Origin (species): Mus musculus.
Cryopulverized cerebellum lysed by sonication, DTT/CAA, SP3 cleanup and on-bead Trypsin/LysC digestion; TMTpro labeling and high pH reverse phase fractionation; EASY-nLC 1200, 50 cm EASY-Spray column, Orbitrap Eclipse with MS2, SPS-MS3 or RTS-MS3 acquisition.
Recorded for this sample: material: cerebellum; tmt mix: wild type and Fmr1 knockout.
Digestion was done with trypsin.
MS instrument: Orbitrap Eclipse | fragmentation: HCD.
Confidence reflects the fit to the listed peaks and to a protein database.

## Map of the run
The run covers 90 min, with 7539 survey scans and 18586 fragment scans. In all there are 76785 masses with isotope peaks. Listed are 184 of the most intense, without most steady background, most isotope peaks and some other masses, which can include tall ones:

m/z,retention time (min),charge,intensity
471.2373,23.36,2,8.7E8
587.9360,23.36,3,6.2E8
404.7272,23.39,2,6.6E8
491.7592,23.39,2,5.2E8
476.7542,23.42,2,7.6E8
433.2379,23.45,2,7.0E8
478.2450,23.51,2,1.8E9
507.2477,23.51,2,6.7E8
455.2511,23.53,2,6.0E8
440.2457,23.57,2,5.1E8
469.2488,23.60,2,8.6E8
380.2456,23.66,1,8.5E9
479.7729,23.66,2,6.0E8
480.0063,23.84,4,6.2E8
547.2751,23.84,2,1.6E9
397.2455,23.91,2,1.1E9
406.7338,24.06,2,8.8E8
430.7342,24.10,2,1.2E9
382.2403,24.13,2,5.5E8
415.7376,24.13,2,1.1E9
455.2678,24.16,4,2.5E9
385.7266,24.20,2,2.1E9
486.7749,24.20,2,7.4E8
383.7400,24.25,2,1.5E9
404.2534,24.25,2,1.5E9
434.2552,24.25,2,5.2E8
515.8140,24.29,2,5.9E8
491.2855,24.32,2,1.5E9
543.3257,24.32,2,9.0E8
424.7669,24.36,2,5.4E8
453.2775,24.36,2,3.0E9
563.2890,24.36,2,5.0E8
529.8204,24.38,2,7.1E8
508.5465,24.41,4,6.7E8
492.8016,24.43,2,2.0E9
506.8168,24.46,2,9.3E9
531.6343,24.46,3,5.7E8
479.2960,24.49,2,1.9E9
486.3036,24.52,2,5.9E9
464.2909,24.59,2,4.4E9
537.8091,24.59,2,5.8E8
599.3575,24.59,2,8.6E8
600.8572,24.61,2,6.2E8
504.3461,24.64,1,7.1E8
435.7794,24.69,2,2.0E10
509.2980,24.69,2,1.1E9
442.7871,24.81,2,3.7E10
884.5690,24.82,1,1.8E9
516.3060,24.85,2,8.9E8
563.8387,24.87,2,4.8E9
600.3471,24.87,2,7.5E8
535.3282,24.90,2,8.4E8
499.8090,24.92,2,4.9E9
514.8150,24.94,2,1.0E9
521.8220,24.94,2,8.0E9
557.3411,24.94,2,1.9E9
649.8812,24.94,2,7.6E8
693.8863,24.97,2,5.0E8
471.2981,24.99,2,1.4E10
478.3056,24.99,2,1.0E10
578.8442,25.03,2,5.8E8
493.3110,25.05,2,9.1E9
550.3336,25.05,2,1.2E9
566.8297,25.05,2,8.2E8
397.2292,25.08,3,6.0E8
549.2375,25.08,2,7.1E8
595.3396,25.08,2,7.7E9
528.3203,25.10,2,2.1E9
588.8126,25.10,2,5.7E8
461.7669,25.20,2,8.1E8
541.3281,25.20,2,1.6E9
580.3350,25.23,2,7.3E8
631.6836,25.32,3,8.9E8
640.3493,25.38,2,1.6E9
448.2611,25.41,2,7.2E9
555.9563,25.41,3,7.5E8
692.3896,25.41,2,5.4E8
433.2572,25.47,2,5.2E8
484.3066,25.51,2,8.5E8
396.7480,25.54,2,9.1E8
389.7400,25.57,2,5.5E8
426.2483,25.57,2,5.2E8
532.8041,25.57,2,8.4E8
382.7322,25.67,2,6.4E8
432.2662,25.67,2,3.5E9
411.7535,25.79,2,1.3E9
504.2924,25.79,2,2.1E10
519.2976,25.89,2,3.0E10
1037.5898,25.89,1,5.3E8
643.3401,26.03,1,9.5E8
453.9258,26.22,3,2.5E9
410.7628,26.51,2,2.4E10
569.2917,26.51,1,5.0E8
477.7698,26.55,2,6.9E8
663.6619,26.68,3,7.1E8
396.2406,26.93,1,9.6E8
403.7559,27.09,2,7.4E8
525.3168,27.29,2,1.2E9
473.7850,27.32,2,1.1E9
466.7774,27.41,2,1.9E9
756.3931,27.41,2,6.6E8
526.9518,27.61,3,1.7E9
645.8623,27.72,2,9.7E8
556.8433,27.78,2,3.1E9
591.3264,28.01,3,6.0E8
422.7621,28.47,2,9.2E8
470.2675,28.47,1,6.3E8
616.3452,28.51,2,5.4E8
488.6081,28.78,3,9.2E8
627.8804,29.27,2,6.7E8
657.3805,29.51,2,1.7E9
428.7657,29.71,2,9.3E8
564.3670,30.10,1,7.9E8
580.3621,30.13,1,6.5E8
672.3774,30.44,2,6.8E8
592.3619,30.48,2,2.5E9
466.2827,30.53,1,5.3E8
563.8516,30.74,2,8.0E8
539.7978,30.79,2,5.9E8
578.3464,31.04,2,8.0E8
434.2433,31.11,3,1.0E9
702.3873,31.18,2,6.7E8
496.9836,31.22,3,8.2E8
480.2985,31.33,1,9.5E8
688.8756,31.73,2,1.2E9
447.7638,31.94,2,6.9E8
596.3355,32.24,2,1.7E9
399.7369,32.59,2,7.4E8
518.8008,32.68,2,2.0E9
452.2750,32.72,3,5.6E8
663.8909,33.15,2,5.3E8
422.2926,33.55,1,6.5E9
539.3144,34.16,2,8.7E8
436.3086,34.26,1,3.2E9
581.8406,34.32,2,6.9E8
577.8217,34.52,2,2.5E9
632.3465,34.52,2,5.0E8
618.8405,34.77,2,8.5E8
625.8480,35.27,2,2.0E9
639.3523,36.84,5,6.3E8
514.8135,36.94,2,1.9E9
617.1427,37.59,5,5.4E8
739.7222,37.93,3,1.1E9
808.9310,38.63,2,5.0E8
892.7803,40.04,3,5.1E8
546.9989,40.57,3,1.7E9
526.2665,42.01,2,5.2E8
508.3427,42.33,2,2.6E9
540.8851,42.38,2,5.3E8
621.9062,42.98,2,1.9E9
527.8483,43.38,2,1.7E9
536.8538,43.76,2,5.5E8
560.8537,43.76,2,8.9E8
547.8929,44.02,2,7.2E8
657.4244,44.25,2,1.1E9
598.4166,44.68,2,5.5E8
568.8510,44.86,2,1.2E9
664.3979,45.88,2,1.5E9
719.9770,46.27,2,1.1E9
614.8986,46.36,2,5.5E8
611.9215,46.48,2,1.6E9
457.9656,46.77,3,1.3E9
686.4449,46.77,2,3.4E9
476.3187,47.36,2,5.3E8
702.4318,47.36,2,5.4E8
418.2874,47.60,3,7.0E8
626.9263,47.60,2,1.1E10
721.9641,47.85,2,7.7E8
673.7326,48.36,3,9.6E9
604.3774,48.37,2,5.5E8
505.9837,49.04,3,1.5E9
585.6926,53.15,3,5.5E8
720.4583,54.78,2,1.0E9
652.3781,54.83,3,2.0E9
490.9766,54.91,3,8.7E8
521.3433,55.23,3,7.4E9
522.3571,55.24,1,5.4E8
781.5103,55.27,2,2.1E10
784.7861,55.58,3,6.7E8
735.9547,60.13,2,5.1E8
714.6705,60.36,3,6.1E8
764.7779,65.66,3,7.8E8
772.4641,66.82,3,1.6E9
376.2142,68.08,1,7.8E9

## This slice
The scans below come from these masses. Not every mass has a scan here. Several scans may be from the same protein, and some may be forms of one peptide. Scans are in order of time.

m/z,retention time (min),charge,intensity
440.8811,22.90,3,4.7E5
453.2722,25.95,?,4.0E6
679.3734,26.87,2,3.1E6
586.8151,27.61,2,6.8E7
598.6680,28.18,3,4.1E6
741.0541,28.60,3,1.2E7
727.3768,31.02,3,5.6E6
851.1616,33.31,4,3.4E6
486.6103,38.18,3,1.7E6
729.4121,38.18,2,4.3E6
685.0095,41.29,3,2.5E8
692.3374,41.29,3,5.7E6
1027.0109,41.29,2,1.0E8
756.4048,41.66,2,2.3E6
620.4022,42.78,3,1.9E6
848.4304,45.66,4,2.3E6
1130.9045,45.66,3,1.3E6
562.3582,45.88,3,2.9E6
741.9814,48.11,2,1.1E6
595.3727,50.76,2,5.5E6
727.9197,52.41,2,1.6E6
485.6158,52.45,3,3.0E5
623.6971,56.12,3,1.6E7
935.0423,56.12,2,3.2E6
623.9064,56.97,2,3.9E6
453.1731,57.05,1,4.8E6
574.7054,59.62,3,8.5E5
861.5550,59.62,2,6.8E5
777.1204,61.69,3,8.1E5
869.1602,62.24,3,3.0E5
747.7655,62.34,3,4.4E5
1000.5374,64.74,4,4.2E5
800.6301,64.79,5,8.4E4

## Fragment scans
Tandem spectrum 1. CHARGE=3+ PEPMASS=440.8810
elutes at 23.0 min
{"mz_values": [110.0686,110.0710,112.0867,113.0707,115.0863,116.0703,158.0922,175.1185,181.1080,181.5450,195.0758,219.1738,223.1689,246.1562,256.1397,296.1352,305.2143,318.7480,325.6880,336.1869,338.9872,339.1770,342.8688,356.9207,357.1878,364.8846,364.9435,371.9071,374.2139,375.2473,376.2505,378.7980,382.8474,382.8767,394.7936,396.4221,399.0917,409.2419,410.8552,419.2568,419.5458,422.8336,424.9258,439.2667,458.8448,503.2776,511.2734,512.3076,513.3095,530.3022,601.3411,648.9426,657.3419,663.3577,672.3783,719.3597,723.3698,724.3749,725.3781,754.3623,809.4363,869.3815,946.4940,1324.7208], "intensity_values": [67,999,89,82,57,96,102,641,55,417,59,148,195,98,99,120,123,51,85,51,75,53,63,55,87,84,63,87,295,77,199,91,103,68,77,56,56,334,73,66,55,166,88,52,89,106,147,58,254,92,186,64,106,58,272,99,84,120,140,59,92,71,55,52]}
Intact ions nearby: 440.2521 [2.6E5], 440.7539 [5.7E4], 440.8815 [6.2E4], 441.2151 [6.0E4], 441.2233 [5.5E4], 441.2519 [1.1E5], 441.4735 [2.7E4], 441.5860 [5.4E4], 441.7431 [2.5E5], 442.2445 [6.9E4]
Call: (+304.21)-M(+15.99)DENHQAR (confidence 99%)
From: Protein-arginine deiminase type-2 (Padi2, Q08642)
Peak labels:
mz,ion
175.1185,y1
246.1562,y2
374.2139,y3
511.2734,y4
256.1397,y4^2
754.3623,y6
869.3815,y7
158.0922,y1-NH3
357.1878,y3-NH3
503.2776,b2-CH4SO
419.5458,prec-CH4SO^3
110.0710,immonium H
112.0867,immonium R-NH3
305.2143,cleaved tag
Probable second peptide in the scan: (+304.21)-AHHAAGQAVR (3+, m/z 441.25): b2 513.3095, y5 530.3022, y6 601.3411, y7 672.3783, y8 809.4363, y9 946.4940

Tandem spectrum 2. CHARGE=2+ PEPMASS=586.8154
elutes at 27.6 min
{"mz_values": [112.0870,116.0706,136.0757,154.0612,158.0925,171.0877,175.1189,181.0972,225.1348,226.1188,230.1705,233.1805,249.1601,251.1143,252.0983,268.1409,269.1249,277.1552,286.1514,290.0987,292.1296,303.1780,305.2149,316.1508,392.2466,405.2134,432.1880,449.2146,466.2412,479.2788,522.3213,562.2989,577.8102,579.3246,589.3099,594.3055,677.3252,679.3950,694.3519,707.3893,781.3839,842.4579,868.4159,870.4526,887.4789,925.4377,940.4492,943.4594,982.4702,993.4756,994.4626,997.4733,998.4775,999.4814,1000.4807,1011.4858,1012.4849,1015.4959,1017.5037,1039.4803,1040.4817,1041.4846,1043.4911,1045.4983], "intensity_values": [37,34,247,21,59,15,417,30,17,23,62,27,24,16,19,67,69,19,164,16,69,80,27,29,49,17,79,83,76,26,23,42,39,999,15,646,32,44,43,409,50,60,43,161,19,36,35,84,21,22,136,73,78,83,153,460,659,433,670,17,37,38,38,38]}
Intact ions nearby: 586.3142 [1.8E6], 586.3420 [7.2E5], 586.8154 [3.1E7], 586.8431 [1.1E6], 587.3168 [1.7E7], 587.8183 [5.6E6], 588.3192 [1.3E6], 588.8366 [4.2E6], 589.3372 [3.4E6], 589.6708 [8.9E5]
Call: (+304.21)-SSDLYQR (confidence 99%)
From: Syntaxin-binding protein 5-like (Stxbp5l, Q5DQR4)
Peak labels:
mz,ion
175.1189,y1
303.1780,y2
466.2412,y3
579.3246,y4
694.3519,y5
781.3839,y6
392.2466,b1
479.2788,b2
594.3055,b3
707.3893,b4
870.4526,b5
158.0925,y1-NH3
286.1514,y2-NH3
449.2146,y3-NH3
562.2989,y4-NH3
677.3252,y5-NH3
679.3950,a4
842.4579,a5
577.8102,prec-H2O^2
249.1601,LY-CO internal
277.1552,LY internal
292.1296,YQ internal
316.1508,SDL internal
405.2134,LYQ internal
112.0870,immonium R-NH3
136.0757,immonium Y
305.2149,cleaved tag

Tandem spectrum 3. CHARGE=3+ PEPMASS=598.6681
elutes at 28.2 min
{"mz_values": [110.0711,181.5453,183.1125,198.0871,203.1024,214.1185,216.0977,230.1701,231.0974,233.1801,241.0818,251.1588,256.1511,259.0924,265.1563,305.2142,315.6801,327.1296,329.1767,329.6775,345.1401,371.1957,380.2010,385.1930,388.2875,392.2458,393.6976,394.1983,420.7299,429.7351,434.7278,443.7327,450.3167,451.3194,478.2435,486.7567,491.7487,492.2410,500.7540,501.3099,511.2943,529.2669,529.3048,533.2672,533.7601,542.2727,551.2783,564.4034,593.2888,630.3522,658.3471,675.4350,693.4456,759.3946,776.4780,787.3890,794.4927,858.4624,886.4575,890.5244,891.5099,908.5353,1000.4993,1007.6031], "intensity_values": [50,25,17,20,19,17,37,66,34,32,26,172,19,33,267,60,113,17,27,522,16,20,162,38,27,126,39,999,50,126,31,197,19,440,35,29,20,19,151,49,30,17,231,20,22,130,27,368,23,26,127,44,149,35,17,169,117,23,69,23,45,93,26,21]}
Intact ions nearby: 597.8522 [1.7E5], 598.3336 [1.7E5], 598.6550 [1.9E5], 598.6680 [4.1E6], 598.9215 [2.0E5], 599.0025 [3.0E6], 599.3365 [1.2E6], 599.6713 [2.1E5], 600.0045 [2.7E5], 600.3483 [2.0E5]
Call: (+304.21)-SHEEVNTELK(+304.21) (confidence 99%)
From: Integrator complex subunit 6 (Ints6, Q6PCM2)
Peak labels:
mz,ion
451.3194,y1
564.4034,y2
693.4456,y3
794.4927,y4
908.5353,y5
1007.6031,y6
392.2458,b1
529.3048,b2
265.1563,b2^2
658.3471,b3
329.6775,b3^2
787.3890,b4
394.1983,b4^2
886.4575,b5
443.7327,b5^2
1000.4993,b6
500.7540,b6^2
551.2783,b7^2
675.4350,y3-H2O
776.4780,y4-H2O
890.5244,y5-H2O
891.5099,y5-NH3
511.2943,b2-H2O
256.1511,b2-H2O^2
385.1930,b4-H2O^2
434.7278,b5-H2O^2
491.7487,b6-H2O^2
492.2410,b6-NH3^2
542.2727,b7-H2O^2
501.3099,a2
630.3522,a3
759.3946,a4
858.4624,a5
198.0871,NT-H2O internal
203.1024,TE-CO internal
214.1185,VN internal
216.0977,NT internal
231.0974,TE internal
241.0818,EE-H2O internal
259.0924,EE internal
327.1296,NTE-H2O internal
345.1401,NTE internal
110.0711,immonium H
305.2142,cleaved tag

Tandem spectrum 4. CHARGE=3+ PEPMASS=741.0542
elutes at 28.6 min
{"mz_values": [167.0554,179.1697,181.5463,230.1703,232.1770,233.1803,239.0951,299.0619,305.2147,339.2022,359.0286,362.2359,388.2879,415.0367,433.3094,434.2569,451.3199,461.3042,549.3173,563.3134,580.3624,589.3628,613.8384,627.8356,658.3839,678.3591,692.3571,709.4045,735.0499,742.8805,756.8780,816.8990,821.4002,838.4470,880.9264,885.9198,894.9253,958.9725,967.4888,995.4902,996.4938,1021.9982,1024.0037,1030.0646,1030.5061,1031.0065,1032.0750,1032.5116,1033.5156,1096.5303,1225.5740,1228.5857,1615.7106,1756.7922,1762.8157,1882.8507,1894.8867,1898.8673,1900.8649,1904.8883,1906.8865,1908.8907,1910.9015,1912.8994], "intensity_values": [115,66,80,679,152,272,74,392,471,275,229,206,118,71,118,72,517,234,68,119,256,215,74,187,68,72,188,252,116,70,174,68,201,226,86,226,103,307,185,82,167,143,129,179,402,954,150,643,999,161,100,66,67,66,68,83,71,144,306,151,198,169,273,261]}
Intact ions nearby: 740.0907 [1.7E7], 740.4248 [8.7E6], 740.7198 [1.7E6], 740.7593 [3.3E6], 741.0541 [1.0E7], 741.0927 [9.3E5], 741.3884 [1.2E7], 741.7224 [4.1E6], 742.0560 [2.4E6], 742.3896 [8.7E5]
Call: (+304.21)-KDYLEGC(+57.02)GREEEK(+304.21) (confidence 55%); alternatively K(+304.21)DYLEGC(+57.02)GREEEK(+304.21) (confidence 10%)
Localization is not certain.
From: Phostensin (Ppp1r18, Q8BQ30), if the peptide is right
Peak labels, taking the likeliest candidate:
mz,ion
451.3199,y1
580.3624,y2
709.4045,y3
838.4470,y4
894.9253,y12^2
433.3094,b1
692.3571,b9^2
756.8780,b10^2
821.4002,b11^2
885.9198,b12^2
735.0499,prec-H2O^3
305.2147,cleaved tag

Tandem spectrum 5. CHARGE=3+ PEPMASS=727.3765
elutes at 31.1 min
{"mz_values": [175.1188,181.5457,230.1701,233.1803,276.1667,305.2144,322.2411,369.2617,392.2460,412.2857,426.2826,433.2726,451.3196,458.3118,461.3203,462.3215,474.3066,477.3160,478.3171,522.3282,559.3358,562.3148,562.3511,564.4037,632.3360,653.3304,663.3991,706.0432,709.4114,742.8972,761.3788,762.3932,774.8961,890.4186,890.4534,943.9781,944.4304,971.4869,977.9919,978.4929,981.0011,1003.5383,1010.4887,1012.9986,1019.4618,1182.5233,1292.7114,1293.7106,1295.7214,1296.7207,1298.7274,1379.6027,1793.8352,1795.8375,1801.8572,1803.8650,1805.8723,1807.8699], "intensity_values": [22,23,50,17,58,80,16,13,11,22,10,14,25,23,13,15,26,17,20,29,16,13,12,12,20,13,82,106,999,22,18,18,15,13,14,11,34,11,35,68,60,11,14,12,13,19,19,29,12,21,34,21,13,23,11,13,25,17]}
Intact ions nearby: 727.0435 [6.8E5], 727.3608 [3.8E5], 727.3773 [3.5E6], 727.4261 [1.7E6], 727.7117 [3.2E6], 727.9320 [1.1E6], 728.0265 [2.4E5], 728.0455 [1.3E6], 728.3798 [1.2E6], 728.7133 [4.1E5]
Call: (+304.21)-K(+304.21)NM(+15.99)YEEEINETR (confidence 90%)
From: Lamin-B1 (Lmnb1, P14733)
Peak labels:
mz,ion
175.1188,y1
276.1667,y2
632.3360,y5
761.3788,y6
890.4186,y7
1019.4618,y8
1182.5233,y9
369.2617,b1^2
426.2826,b2^2
774.8961,b7^2
1379.6027,y11-CH4SO
943.9781,b10-H2O^2
706.0432,prec-CH4SO^3
305.2144,cleaved tag

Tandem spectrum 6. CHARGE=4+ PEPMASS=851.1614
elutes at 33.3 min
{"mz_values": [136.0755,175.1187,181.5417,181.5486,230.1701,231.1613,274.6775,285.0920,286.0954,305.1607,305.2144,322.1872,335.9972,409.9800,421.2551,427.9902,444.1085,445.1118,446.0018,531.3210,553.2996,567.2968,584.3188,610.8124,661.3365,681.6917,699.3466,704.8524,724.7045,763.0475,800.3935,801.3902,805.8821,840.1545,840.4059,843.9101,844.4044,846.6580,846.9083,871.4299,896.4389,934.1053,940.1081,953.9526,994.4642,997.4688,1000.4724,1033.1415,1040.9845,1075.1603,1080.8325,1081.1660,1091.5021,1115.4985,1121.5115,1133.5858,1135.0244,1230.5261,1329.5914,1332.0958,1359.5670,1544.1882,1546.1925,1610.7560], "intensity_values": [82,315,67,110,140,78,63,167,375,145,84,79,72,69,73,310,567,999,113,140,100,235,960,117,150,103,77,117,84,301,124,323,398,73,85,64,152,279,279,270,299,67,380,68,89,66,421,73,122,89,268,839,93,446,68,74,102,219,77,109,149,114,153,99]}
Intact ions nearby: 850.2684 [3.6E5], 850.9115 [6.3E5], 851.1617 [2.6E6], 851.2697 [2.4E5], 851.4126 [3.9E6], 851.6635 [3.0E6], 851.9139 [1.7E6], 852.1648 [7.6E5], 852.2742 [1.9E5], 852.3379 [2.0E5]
Call: (+304.21)-RSPQGSSESTSSDK(+304.21)EDDEATDYVFR (confidence 99%)
From: Small G protein signaling modulator 1 (Sgsm1, Q8BPQ7)
Peak labels:
mz,ion
175.1187,y1
322.1872,y2
421.2551,y3
584.3188,y4
699.3466,y5
800.3935,y6
871.4299,y7
1000.4724,y8
1115.4985,y9
1230.5261,y10
1359.5670,y11
896.4389,y12^2
953.9526,y13^2
997.4688,y14^2
1040.9845,y15^2
1091.5021,y16^2
1135.0244,y17^2
231.1613,b1^2
274.6775,b2^2
1133.5858,b8
567.2968,b8^2
610.8124,b9^2
661.3365,b10^2
704.8524,b11^2
1610.7560,b13
805.8821,b13^2
681.6917,b14^3
724.7045,b15^3
763.0475,b16^3
801.3902,b17^3
844.4044,b18^3
940.1081,b21^3
994.4642,b22^3
305.1607,y2-NH3
531.3210,b2-NH3
846.6580,prec-H2O^4
846.9083,prec-NH3^4
136.0755,immonium Y
305.2144,cleaved tag

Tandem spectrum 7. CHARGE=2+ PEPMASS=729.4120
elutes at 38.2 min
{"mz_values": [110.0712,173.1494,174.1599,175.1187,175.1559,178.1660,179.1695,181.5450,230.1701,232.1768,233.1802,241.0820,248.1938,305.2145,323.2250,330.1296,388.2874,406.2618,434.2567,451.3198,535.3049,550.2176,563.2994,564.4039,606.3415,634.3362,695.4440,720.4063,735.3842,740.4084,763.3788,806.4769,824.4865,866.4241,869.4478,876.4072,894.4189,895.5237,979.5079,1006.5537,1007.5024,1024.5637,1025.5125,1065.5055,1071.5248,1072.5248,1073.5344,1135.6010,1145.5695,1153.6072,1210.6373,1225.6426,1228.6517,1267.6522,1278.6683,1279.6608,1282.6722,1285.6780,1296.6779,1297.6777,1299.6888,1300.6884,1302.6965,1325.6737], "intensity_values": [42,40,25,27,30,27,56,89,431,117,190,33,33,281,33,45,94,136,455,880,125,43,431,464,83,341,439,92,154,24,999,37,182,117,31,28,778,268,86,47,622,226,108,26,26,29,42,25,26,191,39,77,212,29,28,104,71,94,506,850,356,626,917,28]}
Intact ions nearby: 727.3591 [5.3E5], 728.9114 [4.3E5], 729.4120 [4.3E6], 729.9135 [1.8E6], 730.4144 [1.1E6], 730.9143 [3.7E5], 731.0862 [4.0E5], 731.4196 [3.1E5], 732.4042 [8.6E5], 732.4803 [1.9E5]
Call: (+304.21)-EEAEMLK(+304.21) (confidence 99%)
From: non-specific serine/threonine protein kinase (Wnk2, E9QM73) (or a close relative)
Peak labels:
mz,ion
451.3198,y1
564.4039,y2
695.4440,y3
824.4865,y4
895.5237,y5
1024.5637,y6
434.2567,b1
563.2994,b2
634.3362,b3
763.3788,b4
894.4189,b5
1007.5024,b6
806.4769,y4-H2O
1006.5537,y6-H2O
876.4072,b5-H2O
406.2618,a1
535.3049,a2
606.3415,a3
735.3842,a4
866.4241,a5
979.5079,a6
720.4063,prec-H2O^2
330.1296,EAE internal
305.2145,cleaved tag

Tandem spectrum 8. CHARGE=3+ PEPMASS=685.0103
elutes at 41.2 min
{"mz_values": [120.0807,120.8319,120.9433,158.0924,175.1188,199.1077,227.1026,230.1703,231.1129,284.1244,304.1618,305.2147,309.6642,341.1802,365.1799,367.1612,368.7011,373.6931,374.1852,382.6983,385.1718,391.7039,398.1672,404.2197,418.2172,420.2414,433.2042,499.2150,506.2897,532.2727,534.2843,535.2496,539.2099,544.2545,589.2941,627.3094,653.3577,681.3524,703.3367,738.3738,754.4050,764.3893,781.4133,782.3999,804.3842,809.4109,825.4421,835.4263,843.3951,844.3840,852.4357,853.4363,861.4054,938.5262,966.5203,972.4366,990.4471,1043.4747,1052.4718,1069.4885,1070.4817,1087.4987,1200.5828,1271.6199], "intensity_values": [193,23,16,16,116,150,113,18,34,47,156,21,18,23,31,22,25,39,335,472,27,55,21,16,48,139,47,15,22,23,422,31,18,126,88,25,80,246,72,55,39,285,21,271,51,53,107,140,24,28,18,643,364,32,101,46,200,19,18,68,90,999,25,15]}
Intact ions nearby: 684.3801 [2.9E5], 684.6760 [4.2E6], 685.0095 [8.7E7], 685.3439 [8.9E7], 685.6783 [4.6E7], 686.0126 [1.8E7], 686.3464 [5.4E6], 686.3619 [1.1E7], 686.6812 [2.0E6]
Call: (+304.21)-DNFTAIPEGTNGVEER (confidence 99%)
From: Dihydropyrimidinase-related protein 3 (Dpysl3, Q62188)
Peak labels:
mz,ion
175.1188,y1
304.1618,y2
433.2042,y3
532.2727,y4
589.2941,y5
703.3367,y6
804.3842,y7
861.4054,y8
990.4471,y9
1087.4987,y10
544.2545,y10^2
1200.5828,y11
1271.6199,y12
420.2414,b1
534.2843,b2
681.3524,b3
782.3999,b4
853.4363,b5
966.5203,b6
158.0924,y1-NH3
843.3951,y8-H2O
844.3840,y8-NH3
972.4366,y9-H2O
1069.4885,y10-H2O
1070.4817,y10-NH3
535.2496,y10-H2O^2
627.3094,y12-H2O^2
764.3893,b4-H2O
835.4263,b5-H2O
506.2897,a2
653.3577,a3
754.4050,a4
825.4421,a5
938.5262,a6
199.1077,PE-CO internal
227.1026,PE internal
284.1244,PEG internal
385.1718,PEGT internal
499.2150,PEGTN internal
120.0807,immonium F
305.2147,cleaved tag

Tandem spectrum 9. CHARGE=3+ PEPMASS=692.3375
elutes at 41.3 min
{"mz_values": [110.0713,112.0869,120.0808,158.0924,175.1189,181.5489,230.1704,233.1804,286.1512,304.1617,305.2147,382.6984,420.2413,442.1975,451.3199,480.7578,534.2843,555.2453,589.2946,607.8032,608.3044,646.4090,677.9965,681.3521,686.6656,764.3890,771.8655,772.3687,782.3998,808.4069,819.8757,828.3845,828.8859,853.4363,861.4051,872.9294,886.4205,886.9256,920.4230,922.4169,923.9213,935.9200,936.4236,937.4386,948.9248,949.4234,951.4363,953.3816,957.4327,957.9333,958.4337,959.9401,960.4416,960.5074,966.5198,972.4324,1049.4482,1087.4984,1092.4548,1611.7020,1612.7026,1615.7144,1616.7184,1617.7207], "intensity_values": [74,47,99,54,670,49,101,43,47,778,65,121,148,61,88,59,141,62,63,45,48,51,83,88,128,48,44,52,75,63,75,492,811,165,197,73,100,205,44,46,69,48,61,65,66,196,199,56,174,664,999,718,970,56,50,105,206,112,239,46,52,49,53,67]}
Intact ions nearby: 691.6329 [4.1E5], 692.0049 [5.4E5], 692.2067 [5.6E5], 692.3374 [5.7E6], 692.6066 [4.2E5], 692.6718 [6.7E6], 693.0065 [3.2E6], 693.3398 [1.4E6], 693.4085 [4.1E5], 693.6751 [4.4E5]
Compared with scan 8, this peptide measures about 21.98 Da heavier. The peaks in common include scan 8's b3, b4, b5, b6, y1, y2, y5 and y8. Shifted by that mass, divided by the ion's charge: scan 8's y10^2 to 555.2453.
Call: (+304.21)-DNFTAIPEGTNGVEER, carrying a sodium ion in place of a proton (+21.982 Da) at an undetermined site (confidence 90%)
From: Dihydropyrimidinase-related protein 3 (Dpysl3, Q62188)
Peak labels:
mz,ion
175.1189,y1
304.1617,y2
589.2946,y5
861.4051,y8
555.2453,y10^2
828.3845,y15^2
420.2413,b1
534.2843,b2
681.3521,b3
782.3998,b4
853.4363,b5
966.5198,b6
158.0924,y1-NH3
286.1512,y2-H2O
1092.4548,y10-NH3
819.8757,y15-NH3^2
764.3890,b4-H2O
686.6656,prec-NH3^3
112.0869,immonium R-NH3
120.0808,immonium F
305.2147,cleaved tag
828.8859,y15^2 13C

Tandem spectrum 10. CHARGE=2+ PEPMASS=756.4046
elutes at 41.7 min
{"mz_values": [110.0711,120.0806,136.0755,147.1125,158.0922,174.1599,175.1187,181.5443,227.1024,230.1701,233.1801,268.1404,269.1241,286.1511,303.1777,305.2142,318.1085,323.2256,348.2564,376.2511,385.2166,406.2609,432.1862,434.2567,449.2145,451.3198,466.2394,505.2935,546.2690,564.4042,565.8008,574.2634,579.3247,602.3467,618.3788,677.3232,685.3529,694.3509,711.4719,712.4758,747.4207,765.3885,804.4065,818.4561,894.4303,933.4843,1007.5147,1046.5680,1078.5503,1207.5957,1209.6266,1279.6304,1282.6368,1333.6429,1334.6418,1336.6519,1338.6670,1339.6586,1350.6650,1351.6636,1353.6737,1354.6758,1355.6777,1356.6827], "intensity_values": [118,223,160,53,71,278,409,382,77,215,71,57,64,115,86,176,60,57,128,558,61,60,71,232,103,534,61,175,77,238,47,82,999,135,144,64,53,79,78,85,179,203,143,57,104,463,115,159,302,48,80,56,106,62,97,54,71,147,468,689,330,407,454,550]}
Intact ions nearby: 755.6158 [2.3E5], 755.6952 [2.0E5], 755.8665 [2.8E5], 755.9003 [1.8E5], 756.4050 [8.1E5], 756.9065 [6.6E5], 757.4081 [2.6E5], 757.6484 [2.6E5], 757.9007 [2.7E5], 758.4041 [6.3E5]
Call: (+304.21)-EALEADLYQR (confidence 99%)
From: DNA repair protein XRCC4 (Xrcc4, Q924T3)
Peak labels:
mz,ion
175.1187,y1
303.1777,y2
466.2394,y3
579.3247,y4
694.3509,y5
765.3885,y6
894.4303,y7
1007.5147,y8
1078.5503,y9
434.2567,b1
505.2935,b2
618.3788,b3
747.4207,b4
818.4561,b5
933.4843,b6
1046.5680,b7
1209.6266,b8
158.0922,y1-NH3
286.1511,y2-NH3
449.2145,y3-NH3
677.3232,y5-NH3
406.2609,a1
136.0755,immonium Y
305.2142,cleaved tag

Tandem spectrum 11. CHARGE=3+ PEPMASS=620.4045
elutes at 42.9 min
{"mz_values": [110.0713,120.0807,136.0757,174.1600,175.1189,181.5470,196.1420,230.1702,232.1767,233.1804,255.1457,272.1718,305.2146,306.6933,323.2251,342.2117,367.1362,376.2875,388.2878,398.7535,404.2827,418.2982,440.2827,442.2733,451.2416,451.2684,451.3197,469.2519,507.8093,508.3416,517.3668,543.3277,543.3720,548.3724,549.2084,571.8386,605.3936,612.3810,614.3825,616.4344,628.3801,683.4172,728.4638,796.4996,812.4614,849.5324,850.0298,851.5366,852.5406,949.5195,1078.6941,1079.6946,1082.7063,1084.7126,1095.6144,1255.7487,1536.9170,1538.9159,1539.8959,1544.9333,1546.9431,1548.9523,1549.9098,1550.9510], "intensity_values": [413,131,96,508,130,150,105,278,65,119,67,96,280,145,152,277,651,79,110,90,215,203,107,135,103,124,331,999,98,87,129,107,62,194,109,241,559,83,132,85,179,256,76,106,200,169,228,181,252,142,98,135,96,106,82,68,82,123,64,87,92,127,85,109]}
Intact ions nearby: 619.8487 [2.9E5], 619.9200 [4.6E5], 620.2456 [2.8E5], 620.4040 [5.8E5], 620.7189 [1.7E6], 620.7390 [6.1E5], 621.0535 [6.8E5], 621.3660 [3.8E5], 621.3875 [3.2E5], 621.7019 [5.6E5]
Call: (+304.21)-VIVVTIRPEPK(+304.21) (confidence 90%)
From: Adhesion G protein-coupled receptor B3 (Adgrb3, Q80ZF8)
Peak labels:
mz,ion
451.3197,y1
548.3724,y2
728.4638,y10^2
404.2827,b1
517.3668,b2
616.4344,b3
543.3720,b7^2
376.2875,a1
305.2146,cleaved tag

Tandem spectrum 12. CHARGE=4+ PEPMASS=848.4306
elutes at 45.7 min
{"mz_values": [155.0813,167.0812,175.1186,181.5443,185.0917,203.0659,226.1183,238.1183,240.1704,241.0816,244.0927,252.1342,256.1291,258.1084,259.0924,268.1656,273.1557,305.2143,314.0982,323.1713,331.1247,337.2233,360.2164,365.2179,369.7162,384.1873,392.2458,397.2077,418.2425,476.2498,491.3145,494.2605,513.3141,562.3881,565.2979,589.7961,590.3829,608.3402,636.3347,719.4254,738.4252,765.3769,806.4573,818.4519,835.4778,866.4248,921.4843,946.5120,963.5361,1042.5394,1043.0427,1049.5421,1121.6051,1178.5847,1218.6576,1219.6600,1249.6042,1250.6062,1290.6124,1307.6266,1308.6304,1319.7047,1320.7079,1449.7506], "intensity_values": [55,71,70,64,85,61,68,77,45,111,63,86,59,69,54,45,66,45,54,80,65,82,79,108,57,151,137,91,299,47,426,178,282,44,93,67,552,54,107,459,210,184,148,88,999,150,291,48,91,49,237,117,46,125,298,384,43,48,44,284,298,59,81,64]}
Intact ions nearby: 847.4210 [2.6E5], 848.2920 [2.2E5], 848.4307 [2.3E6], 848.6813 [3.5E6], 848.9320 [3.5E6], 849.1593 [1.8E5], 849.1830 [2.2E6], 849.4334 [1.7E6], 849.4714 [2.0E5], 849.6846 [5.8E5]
Call: (+304.21)-SVVESDQEEPPGLEAAETPSAQPPQPLQR (confidence 99%)
From: non-specific serine/threonine protein kinase (Wnk2, E9QM73)
Peak labels:
mz,ion
175.1186,y1
513.3141,y4
738.4252,y6
369.7162,y6^2
835.4778,y7
418.2425,y7^2
963.5361,y8
1121.6051,y10
1218.6576,y11
1319.7047,y12
1042.5394,y20^2
392.2458,b1
491.3145,b2
590.3829,b3
719.4254,b4
806.4573,b5
921.4843,b6
1049.5421,b7
1178.5847,b8
1307.6266,b9
818.4519,y7-NH3
946.5120,y8-NH3
1290.6124,b9-NH3
562.3881,a3
155.0813,PG internal
167.0812,PS-H2O internal
185.0917,PS internal
203.0659,SD internal
226.1183,QP internal
238.1183,PSA-H2O internal
241.0816,EE-H2O internal
244.0927,DQ internal
252.1342,PPG internal
256.1291,PSA internal
258.1084,QE internal
259.0924,EE internal
268.1656,PGL internal
323.1713,QPP internal
331.1247,SDQ internal
365.2179,PPGL internal
384.1873,PSAQ internal
397.2077,PGLE internal
494.2605,PPGLE internal
565.2979,PPGLEA internal
305.2143,cleaved tag
1219.6600,y11 13C
1308.6304,b9 13C
1320.7079,y12 13C

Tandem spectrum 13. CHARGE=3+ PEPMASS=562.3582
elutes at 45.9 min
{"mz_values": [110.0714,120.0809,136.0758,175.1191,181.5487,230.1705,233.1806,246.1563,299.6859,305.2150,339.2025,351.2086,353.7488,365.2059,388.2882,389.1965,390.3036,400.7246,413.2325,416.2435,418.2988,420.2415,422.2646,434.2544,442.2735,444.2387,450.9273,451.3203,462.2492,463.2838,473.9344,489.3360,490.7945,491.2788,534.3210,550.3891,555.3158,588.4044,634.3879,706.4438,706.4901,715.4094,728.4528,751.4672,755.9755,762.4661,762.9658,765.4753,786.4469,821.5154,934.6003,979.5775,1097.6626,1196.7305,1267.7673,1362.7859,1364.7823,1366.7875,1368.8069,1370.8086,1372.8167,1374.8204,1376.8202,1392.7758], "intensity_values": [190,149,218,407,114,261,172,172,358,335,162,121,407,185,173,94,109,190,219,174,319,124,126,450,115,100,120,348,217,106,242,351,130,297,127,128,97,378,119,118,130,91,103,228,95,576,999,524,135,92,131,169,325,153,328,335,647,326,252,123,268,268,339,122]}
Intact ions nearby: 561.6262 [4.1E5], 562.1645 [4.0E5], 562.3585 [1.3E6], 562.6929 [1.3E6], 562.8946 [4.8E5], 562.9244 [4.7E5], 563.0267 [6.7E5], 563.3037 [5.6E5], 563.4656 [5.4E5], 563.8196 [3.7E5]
Call: (+304.21)-LAVYIDK(+304.21)VR (confidence 99%)
From: Lamin-B1 (Lmnb1, P14733)
Peak labels:
mz,ion
175.1191,y1
706.4901,y3
353.7488,y3^2
821.5154,y4
934.6003,y5
1097.6626,y6
1196.7305,y7
1267.7673,y8
634.3879,y8^2
418.2988,b1
489.3360,b2
588.4044,b3
751.4672,b4
979.5775,b6
706.4438,b7^2
755.9755,b8^2
390.3036,a1
136.0758,immonium Y
305.2150,cleaved tag

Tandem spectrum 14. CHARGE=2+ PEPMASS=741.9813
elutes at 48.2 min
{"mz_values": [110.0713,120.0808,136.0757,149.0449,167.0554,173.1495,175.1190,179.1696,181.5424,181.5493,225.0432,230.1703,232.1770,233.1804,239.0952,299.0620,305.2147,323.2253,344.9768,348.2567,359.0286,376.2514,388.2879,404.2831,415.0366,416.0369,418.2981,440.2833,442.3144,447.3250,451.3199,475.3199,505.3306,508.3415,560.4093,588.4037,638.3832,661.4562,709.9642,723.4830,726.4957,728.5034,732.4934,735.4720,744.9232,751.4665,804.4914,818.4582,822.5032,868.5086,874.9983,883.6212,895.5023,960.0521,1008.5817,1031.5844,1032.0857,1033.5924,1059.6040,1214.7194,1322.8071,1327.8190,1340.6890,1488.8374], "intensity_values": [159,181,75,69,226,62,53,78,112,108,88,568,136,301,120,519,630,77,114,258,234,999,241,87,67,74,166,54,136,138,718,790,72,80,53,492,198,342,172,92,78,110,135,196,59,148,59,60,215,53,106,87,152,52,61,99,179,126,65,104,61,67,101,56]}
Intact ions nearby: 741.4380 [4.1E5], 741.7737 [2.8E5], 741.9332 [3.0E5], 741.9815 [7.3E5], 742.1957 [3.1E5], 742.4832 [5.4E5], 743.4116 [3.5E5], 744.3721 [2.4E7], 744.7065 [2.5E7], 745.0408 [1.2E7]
Call: (+304.21)-AVYIAPLK(+304.21) (confidence 99%)
From: Activating signal cointegrator 1 complex subunit 3 (Ascc3, E9PZJ8)
Peak labels:
mz,ion
451.3199,y1
661.4562,y3
732.4934,y4
376.2514,b1
475.3199,b2
638.3832,b3
751.4665,b4
822.5032,b5
804.4914,b5-H2O
348.2567,a1
447.3250,a2
136.0757,immonium Y
305.2147,cleaved tag
Probable second peptide in the scan: (+304.21)-AVLFC(+57.02)LSEDK(+304.21)K(+304.21) (3+, m/z 741.44): b3 588.4037, b4 735.4720, y2 883.6212, b5 895.5023, b6 1008.5817, y5 1214.7194

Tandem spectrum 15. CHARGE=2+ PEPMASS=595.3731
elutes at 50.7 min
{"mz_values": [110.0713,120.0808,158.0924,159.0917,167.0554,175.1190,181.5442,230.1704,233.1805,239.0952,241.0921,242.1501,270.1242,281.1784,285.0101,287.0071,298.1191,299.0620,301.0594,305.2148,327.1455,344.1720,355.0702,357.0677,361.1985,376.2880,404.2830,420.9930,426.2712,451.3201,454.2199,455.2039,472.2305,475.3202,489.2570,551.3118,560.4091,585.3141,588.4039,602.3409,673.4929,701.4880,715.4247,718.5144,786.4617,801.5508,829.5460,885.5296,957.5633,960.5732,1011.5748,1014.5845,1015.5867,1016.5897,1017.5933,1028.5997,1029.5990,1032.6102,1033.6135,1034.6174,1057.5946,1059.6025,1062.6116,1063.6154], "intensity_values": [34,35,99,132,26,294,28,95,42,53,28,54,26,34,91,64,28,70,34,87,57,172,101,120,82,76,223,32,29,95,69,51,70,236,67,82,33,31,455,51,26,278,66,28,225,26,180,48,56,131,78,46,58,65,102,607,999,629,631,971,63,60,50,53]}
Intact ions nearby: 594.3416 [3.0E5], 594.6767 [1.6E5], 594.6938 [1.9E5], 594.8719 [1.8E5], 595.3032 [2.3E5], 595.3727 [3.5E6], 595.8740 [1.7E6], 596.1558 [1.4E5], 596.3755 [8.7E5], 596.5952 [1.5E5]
Call: (+304.21)-VALIQWR (confidence 99%)
From: non-specific serine/threonine protein kinase (Wnk2, E9QM73)
Peak labels:
mz,ion
175.1190,y1
361.1985,y2
489.2570,y3
602.3409,y4
715.4247,y5
786.4617,y6
404.2830,b1
475.3202,b2
588.4039,b3
701.4880,b4
829.5460,b5
158.0924,y1-NH3
344.1720,y2-NH3
472.2305,y3-NH3
585.3141,y4-NH3
376.2880,a1
560.4091,a3
673.4929,a4
801.5508,a5
426.2712,ALIQ internal
159.0917,immonium W
305.2148,cleaved tag

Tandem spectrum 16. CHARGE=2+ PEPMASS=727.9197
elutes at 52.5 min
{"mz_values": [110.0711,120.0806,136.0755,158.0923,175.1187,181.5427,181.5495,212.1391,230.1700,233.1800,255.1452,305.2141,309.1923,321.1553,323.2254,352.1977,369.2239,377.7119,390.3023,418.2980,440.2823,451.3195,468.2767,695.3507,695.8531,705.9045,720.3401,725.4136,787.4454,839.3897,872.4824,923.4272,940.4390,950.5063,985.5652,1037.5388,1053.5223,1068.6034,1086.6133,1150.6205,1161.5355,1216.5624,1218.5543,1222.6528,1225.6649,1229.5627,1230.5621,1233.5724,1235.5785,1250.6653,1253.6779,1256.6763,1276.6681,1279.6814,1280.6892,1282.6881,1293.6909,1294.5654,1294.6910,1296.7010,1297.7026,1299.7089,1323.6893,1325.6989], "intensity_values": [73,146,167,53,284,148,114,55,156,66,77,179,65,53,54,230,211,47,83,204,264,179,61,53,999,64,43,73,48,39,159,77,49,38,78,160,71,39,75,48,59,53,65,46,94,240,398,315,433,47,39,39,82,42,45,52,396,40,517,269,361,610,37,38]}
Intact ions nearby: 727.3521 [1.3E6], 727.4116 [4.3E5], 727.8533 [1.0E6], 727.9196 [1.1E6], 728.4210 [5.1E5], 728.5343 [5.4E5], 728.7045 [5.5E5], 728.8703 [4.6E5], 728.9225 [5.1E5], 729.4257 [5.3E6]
Call: (+304.21)-LSYGFLTPPR (confidence 99%)
From: Ectonucleotide pyrophosphatase/phosphodiesterase family member 1 (Enpp1, P06802)
Peak labels:
mz,ion
175.1187,y1
369.2239,y3
787.4454,y7
950.5063,y8
1037.5388,y9
418.2980,b1
725.4136,b4
872.4824,b5
985.5652,b6
1086.6133,b7
158.0923,y1-NH3
255.1452,y2-NH3
352.1977,y3-NH3
1068.6034,b7-H2O
390.3023,a1
120.0806,immonium F
136.0755,immonium Y
305.2141,cleaved tag

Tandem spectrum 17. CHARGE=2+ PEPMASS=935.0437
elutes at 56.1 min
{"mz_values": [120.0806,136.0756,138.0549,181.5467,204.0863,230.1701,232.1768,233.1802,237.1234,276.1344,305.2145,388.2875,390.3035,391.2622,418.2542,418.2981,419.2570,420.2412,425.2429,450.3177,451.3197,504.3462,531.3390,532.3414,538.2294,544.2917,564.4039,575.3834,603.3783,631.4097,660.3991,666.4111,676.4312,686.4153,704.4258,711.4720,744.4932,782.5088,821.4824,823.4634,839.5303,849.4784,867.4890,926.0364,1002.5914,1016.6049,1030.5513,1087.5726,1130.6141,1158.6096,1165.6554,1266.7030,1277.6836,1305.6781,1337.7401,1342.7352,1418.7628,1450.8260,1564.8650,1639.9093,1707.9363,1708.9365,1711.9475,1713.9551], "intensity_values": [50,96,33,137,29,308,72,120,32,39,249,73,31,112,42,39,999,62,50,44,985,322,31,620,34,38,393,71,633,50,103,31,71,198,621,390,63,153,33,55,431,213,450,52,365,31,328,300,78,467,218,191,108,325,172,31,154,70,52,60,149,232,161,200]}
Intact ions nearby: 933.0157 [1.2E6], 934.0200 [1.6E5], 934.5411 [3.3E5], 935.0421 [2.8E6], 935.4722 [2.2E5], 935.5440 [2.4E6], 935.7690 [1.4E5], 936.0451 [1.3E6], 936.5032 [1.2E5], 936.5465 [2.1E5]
Call: (+304.21)-NIATYYGAFIK(+304.21) (confidence 99%)
From: Traf2 and NCK-interacting protein kinase (Tnik, P83510) (or a close relative)
Peak labels:
mz,ion
451.3197,y1
564.4039,y2
711.4720,y3
782.5088,y4
839.5303,y5
1002.5914,y6
1165.6554,y7
1266.7030,y8
1337.7401,y9
1450.8260,y10
419.2570,b1
532.3414,b2
603.3783,b3
704.4258,b4
867.4890,b5
1030.5513,b6
1087.5726,b7
1158.6096,b8
1305.6781,b9
1418.7628,b10
686.4153,b4-H2O
849.4784,b5-H2O
391.2622,a1
504.3462,a2
575.3834,a3
676.4312,a4
1130.6141,a8
1277.6836,a9
926.0364,prec-H2O^2
276.1344,GAF internal
120.0806,immonium F
136.0756,immonium Y
305.2145,cleaved tag

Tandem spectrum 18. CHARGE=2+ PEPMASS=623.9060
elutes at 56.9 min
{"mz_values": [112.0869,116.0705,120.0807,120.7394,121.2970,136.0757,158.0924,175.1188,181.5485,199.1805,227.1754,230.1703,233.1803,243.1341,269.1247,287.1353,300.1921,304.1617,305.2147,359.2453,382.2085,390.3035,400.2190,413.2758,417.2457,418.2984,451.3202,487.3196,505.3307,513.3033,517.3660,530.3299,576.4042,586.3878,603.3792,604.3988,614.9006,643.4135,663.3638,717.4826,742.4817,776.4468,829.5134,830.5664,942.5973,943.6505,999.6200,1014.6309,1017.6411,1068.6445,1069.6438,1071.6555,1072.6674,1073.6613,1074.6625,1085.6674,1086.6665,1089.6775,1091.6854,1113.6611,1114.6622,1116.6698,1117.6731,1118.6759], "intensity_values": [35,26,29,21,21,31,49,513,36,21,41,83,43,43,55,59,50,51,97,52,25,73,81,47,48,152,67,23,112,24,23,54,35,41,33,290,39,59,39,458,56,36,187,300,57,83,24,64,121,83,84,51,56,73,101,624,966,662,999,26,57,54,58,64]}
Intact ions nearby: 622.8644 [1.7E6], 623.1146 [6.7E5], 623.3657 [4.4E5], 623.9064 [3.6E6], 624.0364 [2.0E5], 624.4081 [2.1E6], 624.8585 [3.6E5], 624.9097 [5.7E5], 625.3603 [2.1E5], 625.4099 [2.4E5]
Call: (+304.21)-LSVLLLER (confidence 99%)
From: Triokinase/FMN cyclase (Tkfc, Q8VC30)
Peak labels:
mz,ion
175.1188,y1
304.1617,y2
417.2457,y3
530.3299,y4
643.4135,y5
742.4817,y6
829.5134,y7
418.2984,b1
505.3307,b2
604.3988,b3
717.4826,b4
830.5664,b5
943.6505,b6
158.0924,y1-NH3
287.1353,y2-NH3
400.2190,y3-NH3
513.3033,y4-NH3
487.3196,b2-H2O
586.3878,b3-H2O
390.3035,a1
576.4042,a3
614.9006,prec-H2O^2
300.1921,SVL internal
413.2758,SVLL internal
112.0869,immonium R-NH3
305.2147,cleaved tag

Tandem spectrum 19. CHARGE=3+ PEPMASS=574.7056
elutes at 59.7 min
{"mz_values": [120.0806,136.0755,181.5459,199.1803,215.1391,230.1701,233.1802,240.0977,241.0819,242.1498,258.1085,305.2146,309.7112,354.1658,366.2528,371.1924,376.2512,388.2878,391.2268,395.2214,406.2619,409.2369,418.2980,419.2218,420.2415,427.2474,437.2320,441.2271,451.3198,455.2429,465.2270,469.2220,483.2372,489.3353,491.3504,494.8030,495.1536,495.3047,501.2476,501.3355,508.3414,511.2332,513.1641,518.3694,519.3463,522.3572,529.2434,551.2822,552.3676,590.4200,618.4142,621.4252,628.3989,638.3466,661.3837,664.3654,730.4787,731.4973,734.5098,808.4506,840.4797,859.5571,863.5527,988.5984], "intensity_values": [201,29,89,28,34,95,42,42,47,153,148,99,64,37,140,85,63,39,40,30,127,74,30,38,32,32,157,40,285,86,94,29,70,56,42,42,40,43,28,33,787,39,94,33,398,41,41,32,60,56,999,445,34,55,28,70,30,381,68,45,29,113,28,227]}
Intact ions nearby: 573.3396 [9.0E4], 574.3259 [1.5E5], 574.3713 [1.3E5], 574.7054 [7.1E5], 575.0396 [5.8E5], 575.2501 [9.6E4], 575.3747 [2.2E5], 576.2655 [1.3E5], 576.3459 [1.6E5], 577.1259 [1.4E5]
Call: (+304.21)-TIVLQEIIGK(+304.21) (confidence 99%)
From: Activin receptor type-1B (Acvr1b, Q61271)
Peak labels:
mz,ion
451.3198,y1
508.3414,y2
621.4252,y3
734.5098,y4
863.5527,y5
406.2619,b1
519.3463,b2
618.4142,b3
731.4973,b4
859.5571,b5
988.5984,b6
501.3355,b2-H2O
491.3504,a2
590.4200,a3
240.0977,QE-H2O internal
242.1498,LQ internal
258.1085,QE internal
371.1924,LQE internal
305.2146,cleaved tag

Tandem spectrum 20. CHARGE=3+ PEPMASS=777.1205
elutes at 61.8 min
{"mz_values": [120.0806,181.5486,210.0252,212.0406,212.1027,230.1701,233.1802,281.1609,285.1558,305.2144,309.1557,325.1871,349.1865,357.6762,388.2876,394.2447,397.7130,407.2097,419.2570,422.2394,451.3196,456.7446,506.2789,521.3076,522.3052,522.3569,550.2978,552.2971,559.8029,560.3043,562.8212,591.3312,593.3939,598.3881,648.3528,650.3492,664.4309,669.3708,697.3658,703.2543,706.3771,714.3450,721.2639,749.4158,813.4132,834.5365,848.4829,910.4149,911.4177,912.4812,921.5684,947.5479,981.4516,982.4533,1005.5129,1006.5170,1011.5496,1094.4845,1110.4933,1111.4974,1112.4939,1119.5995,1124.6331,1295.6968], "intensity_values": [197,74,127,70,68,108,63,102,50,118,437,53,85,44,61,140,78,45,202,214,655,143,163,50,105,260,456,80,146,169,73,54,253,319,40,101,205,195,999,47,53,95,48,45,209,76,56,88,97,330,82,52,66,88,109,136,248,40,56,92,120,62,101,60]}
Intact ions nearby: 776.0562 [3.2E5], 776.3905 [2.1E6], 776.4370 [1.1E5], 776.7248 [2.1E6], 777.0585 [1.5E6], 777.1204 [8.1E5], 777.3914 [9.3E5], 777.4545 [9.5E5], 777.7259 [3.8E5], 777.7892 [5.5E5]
Call: (+304.21)-M(+15.99)FDVVVIGGGISGLAAAK(+304.21) (confidence 99%)
From: Amine oxidase [flavin-containing] A (Maoa, Q64133)
Peak labels:
mz,ion
451.3196,y1
522.3569,y2
593.3939,y3
664.4309,y4
834.5365,y6
921.5684,y7
714.3450,b3
813.4132,b4
912.4812,b5
1011.5496,b6
1124.6331,b7
1295.6968,b10
650.3492,b3-CH4SO
749.4158,b4-CH4SO
848.4829,b5-CH4SO
947.5479,b6-CH4SO
285.1558,IGGG internal
120.0806,immonium F
305.2144,cleaved tag

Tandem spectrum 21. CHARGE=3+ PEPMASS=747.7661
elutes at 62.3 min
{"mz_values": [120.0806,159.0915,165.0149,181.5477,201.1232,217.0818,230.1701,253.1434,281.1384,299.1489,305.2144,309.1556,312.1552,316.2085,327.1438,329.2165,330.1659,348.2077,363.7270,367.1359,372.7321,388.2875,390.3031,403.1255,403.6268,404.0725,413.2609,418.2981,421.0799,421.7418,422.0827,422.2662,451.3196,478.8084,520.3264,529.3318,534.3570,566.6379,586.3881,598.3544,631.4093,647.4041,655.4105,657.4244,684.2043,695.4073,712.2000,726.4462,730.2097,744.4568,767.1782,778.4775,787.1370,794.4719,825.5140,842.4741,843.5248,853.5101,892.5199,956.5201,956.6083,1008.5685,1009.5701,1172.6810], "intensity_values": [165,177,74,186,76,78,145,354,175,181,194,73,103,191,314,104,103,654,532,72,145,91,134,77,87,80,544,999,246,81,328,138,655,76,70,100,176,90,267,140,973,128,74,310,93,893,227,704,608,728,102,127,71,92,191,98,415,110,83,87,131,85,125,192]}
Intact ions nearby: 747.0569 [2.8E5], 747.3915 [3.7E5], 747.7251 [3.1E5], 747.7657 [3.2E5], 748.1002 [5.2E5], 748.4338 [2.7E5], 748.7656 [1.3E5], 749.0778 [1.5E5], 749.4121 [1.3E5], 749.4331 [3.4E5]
Call: (+304.21)-LPAASVLTDINFPM(+15.99)K(+304.21) (confidence 99%)
From: Adhesion G protein-coupled receptor B3 (Adgrb3, Q80ZF8)
Peak labels:
mz,ion
451.3196,y1
598.3544,y2
695.4073,y3
348.2077,y3^2
842.4741,y4
421.7418,y4^2
956.5201,y5
418.2981,b1
586.3881,b3
657.4244,b4
744.4568,b5
843.5248,b6
956.6083,b7
1172.6810,b9
534.3570,y2-CH4SO
631.4093,y3-CH4SO
316.2085,y3-CH4SO^2
778.4775,y4-CH4SO
892.5199,y5-CH4SO
726.4462,b5-H2O
825.5140,b6-H2O
390.3031,a1
217.0818,TD internal
312.1552,LTD-H2O internal
330.1659,LTD internal
120.0806,immonium F
305.2144,cleaved tag

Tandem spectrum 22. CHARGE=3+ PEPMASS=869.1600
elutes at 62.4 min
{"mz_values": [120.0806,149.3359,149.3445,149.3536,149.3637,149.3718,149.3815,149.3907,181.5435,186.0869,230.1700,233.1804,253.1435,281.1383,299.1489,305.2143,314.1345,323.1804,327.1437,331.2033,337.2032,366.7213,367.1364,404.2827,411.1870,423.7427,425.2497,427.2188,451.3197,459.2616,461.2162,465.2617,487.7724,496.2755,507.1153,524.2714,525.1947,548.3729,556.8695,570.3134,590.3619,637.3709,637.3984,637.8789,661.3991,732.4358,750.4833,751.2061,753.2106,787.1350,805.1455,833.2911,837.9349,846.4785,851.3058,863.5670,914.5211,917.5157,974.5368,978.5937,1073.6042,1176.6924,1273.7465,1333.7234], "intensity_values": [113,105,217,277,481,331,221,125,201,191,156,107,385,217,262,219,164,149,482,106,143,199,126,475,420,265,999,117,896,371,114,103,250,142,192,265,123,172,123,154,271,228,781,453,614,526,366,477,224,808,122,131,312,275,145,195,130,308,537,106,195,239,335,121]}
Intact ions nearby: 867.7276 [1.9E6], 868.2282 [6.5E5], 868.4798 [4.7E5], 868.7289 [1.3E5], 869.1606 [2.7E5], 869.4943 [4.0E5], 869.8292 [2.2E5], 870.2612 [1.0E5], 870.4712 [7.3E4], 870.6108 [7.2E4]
Call: (+304.21)-VWAANAGVTASPPTDLIWK(+304.21) (confidence 99%)
From: Lamin-B1 (Lmnb1, P14733)
Peak labels:
mz,ion
451.3197,y1
637.3984,y2
750.4833,y3
863.5670,y4
978.5937,y5
1176.6924,y7
1273.7465,y8
637.3709,y8^2
404.2827,b1
590.3619,b2
661.3991,b3
732.4358,b4
846.4785,b5
917.5157,b6
974.5368,b7
1073.6042,b8
314.1345,PTD internal
411.1870,PPTD internal
427.2188,PTDL internal
524.2714,PPTDL internal
305.2143,cleaved tag

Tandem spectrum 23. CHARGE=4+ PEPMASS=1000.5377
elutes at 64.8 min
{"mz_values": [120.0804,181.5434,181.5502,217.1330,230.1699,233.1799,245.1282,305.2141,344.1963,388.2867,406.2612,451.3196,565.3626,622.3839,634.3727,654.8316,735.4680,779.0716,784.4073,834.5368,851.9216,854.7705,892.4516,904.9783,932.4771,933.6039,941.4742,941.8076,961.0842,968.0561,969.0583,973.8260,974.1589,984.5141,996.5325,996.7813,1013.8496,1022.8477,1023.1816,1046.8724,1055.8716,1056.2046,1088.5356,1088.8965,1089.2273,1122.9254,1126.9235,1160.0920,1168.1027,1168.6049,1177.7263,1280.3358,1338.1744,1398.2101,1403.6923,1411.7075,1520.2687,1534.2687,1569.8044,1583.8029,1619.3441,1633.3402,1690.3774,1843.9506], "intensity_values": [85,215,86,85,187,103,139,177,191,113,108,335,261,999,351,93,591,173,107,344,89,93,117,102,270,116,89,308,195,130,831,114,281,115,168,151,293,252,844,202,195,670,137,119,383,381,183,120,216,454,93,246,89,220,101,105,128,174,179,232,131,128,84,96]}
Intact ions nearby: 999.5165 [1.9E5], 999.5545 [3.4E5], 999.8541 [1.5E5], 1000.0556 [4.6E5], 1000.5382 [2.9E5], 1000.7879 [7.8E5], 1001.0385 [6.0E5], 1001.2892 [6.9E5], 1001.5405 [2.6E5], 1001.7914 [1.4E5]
Call: (+304.21)-TLDSWRDEFLIQASPRDPENFPFVVLGNK(+304.21) (confidence 99%)
From: Ras-related protein Rab-7a (Rab7a, P51150)
Peak labels:
mz,ion
451.3196,y1
565.3626,y2
622.3839,y3
735.4680,y4
834.5368,y5
933.6039,y6
1177.7263,y8
406.2612,b1
634.3727,b3
784.4073,b10^2
904.9783,b12^2
1168.1027,b17^2
779.0716,b17^3
1338.1744,b20^2
892.4516,b20^3
1411.7075,b21^2
941.4742,b21^3
973.8260,b22^3
1022.8477,b23^3
1055.8716,b24^3
1088.8965,b25^3
344.1963,PFV internal
120.0804,immonium F
305.2141,cleaved tag
974.1589,b22^3 13C
1023.1816,b23^3 13C
1056.2046,b24^3 13C
1089.2273,b25^3 13C
1168.6049,b17^2 13C

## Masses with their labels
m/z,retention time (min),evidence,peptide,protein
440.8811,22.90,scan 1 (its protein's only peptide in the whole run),(+304.21)-M(+15.99)DENHQAR,Padi2 (rests on one peptide)
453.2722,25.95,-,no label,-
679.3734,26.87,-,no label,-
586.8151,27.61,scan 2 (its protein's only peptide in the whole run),(+304.21)-SSDLYQR,Stxbp5l (rests on one peptide)
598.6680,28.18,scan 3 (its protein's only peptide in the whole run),(+304.21)-SHEEVNTELK(+304.21),Ints6 (rests on one peptide)
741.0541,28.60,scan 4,(+304.21)-KDYLEGC(+57.02)GREEEK(+304.21) (uncertain),"Ppp1r18, if the peptide is right"
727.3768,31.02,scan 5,(+304.21)-K(+304.21)NM(+15.99)YEEEINETR,Lmnb1
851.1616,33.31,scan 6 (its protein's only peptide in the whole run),(+304.21)-RSPQGSSESTSSDK(+304.21)EDDEATDYVFR,Sgsm1 (rests on one peptide)
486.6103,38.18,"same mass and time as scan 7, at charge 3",(+304.21)-EEAEMLK(+304.21),Wnk2 (or a close relative)
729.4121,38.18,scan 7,(+304.21)-EEAEMLK(+304.21),Wnk2 (or a close relative)
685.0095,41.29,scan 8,(+304.21)-DNFTAIPEGTNGVEER,Dpysl3
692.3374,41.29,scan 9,(+304.21)-DNFTAIPEGTNGVEER with a sodium ion in place of a proton (+21.982 Da) (unlocalised),Dpysl3
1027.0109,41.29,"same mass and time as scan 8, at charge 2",(+304.21)-DNFTAIPEGTNGVEER,Dpysl3
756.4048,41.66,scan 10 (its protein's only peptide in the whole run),(+304.21)-EALEADLYQR,Xrcc4 (rests on one peptide)
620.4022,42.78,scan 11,(+304.21)-VIVVTIRPEPK(+304.21),Adgrb3
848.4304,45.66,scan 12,(+304.21)-SVVESDQEEPPGLEAAETPSAQPPQPLQR,Wnk2
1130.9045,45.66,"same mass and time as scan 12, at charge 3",(+304.21)-SVVESDQEEPPGLEAAETPSAQPPQPLQR,Wnk2
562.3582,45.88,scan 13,(+304.21)-LAVYIDK(+304.21)VR,Lmnb1
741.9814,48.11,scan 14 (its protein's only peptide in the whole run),(+304.21)-AVYIAPLK(+304.21),Ascc3 (rests on one peptide)
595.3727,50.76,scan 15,(+304.21)-VALIQWR,Wnk2
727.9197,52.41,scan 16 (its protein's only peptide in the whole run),(+304.21)-LSYGFLTPPR,Enpp1 (rests on one peptide)
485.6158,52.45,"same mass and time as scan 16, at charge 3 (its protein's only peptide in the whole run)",(+304.21)-LSYGFLTPPR,Enpp1 (rests on one peptide)
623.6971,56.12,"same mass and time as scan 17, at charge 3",(+304.21)-NIATYYGAFIK(+304.21),Tnik (or a close relative)
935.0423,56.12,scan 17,(+304.21)-NIATYYGAFIK(+304.21),Tnik (or a close relative)
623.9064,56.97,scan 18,(+304.21)-LSVLLLER,Tkfc
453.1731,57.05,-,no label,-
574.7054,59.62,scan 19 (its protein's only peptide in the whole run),(+304.21)-TIVLQEIIGK(+304.21),Acvr1b (rests on one peptide)
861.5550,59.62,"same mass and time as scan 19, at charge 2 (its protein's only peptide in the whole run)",(+304.21)-TIVLQEIIGK(+304.21),Acvr1b (rests on one peptide)
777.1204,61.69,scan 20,(+304.21)-M(+15.99)FDVVVIGGGISGLAAAK(+304.21),Maoa
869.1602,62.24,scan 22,(+304.21)-VWAANAGVTASPPTDLIWK(+304.21),Lmnb1
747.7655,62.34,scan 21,(+304.21)-LPAASVLTDINFPM(+15.99)K(+304.21),Adgrb3
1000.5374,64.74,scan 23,(+304.21)-TLDSWRDEFLIQASPRDPENFPFVVLGNK(+304.21),Rab7a
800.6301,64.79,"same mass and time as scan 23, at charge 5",(+304.21)-TLDSWRDEFLIQASPRDPENFPFVVLGNK(+304.21),Rab7a

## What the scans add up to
- Scans 5, 13 and 22: 3 peptides of Lamin-B1 (Lmnb1, P14733). These scans cover residues 44-52, 210-221 and 499-517 of its 588 residues.
- Scans 7, 12 and 15: 3 peptides of non-specific serine/threonine protein kinase (Wnk2, E9QM73). These scans cover residues 45-73, 241-247 and 536-542 of its 2213 residues. 1 of the peptides could also come from a close relative.
- Scans 11 and 21: 2 peptides of Adhesion G protein-coupled receptor B3 (Adgrb3, Q80ZF8). These scans cover residues 709-723 and 787-797 of its 1522 residues.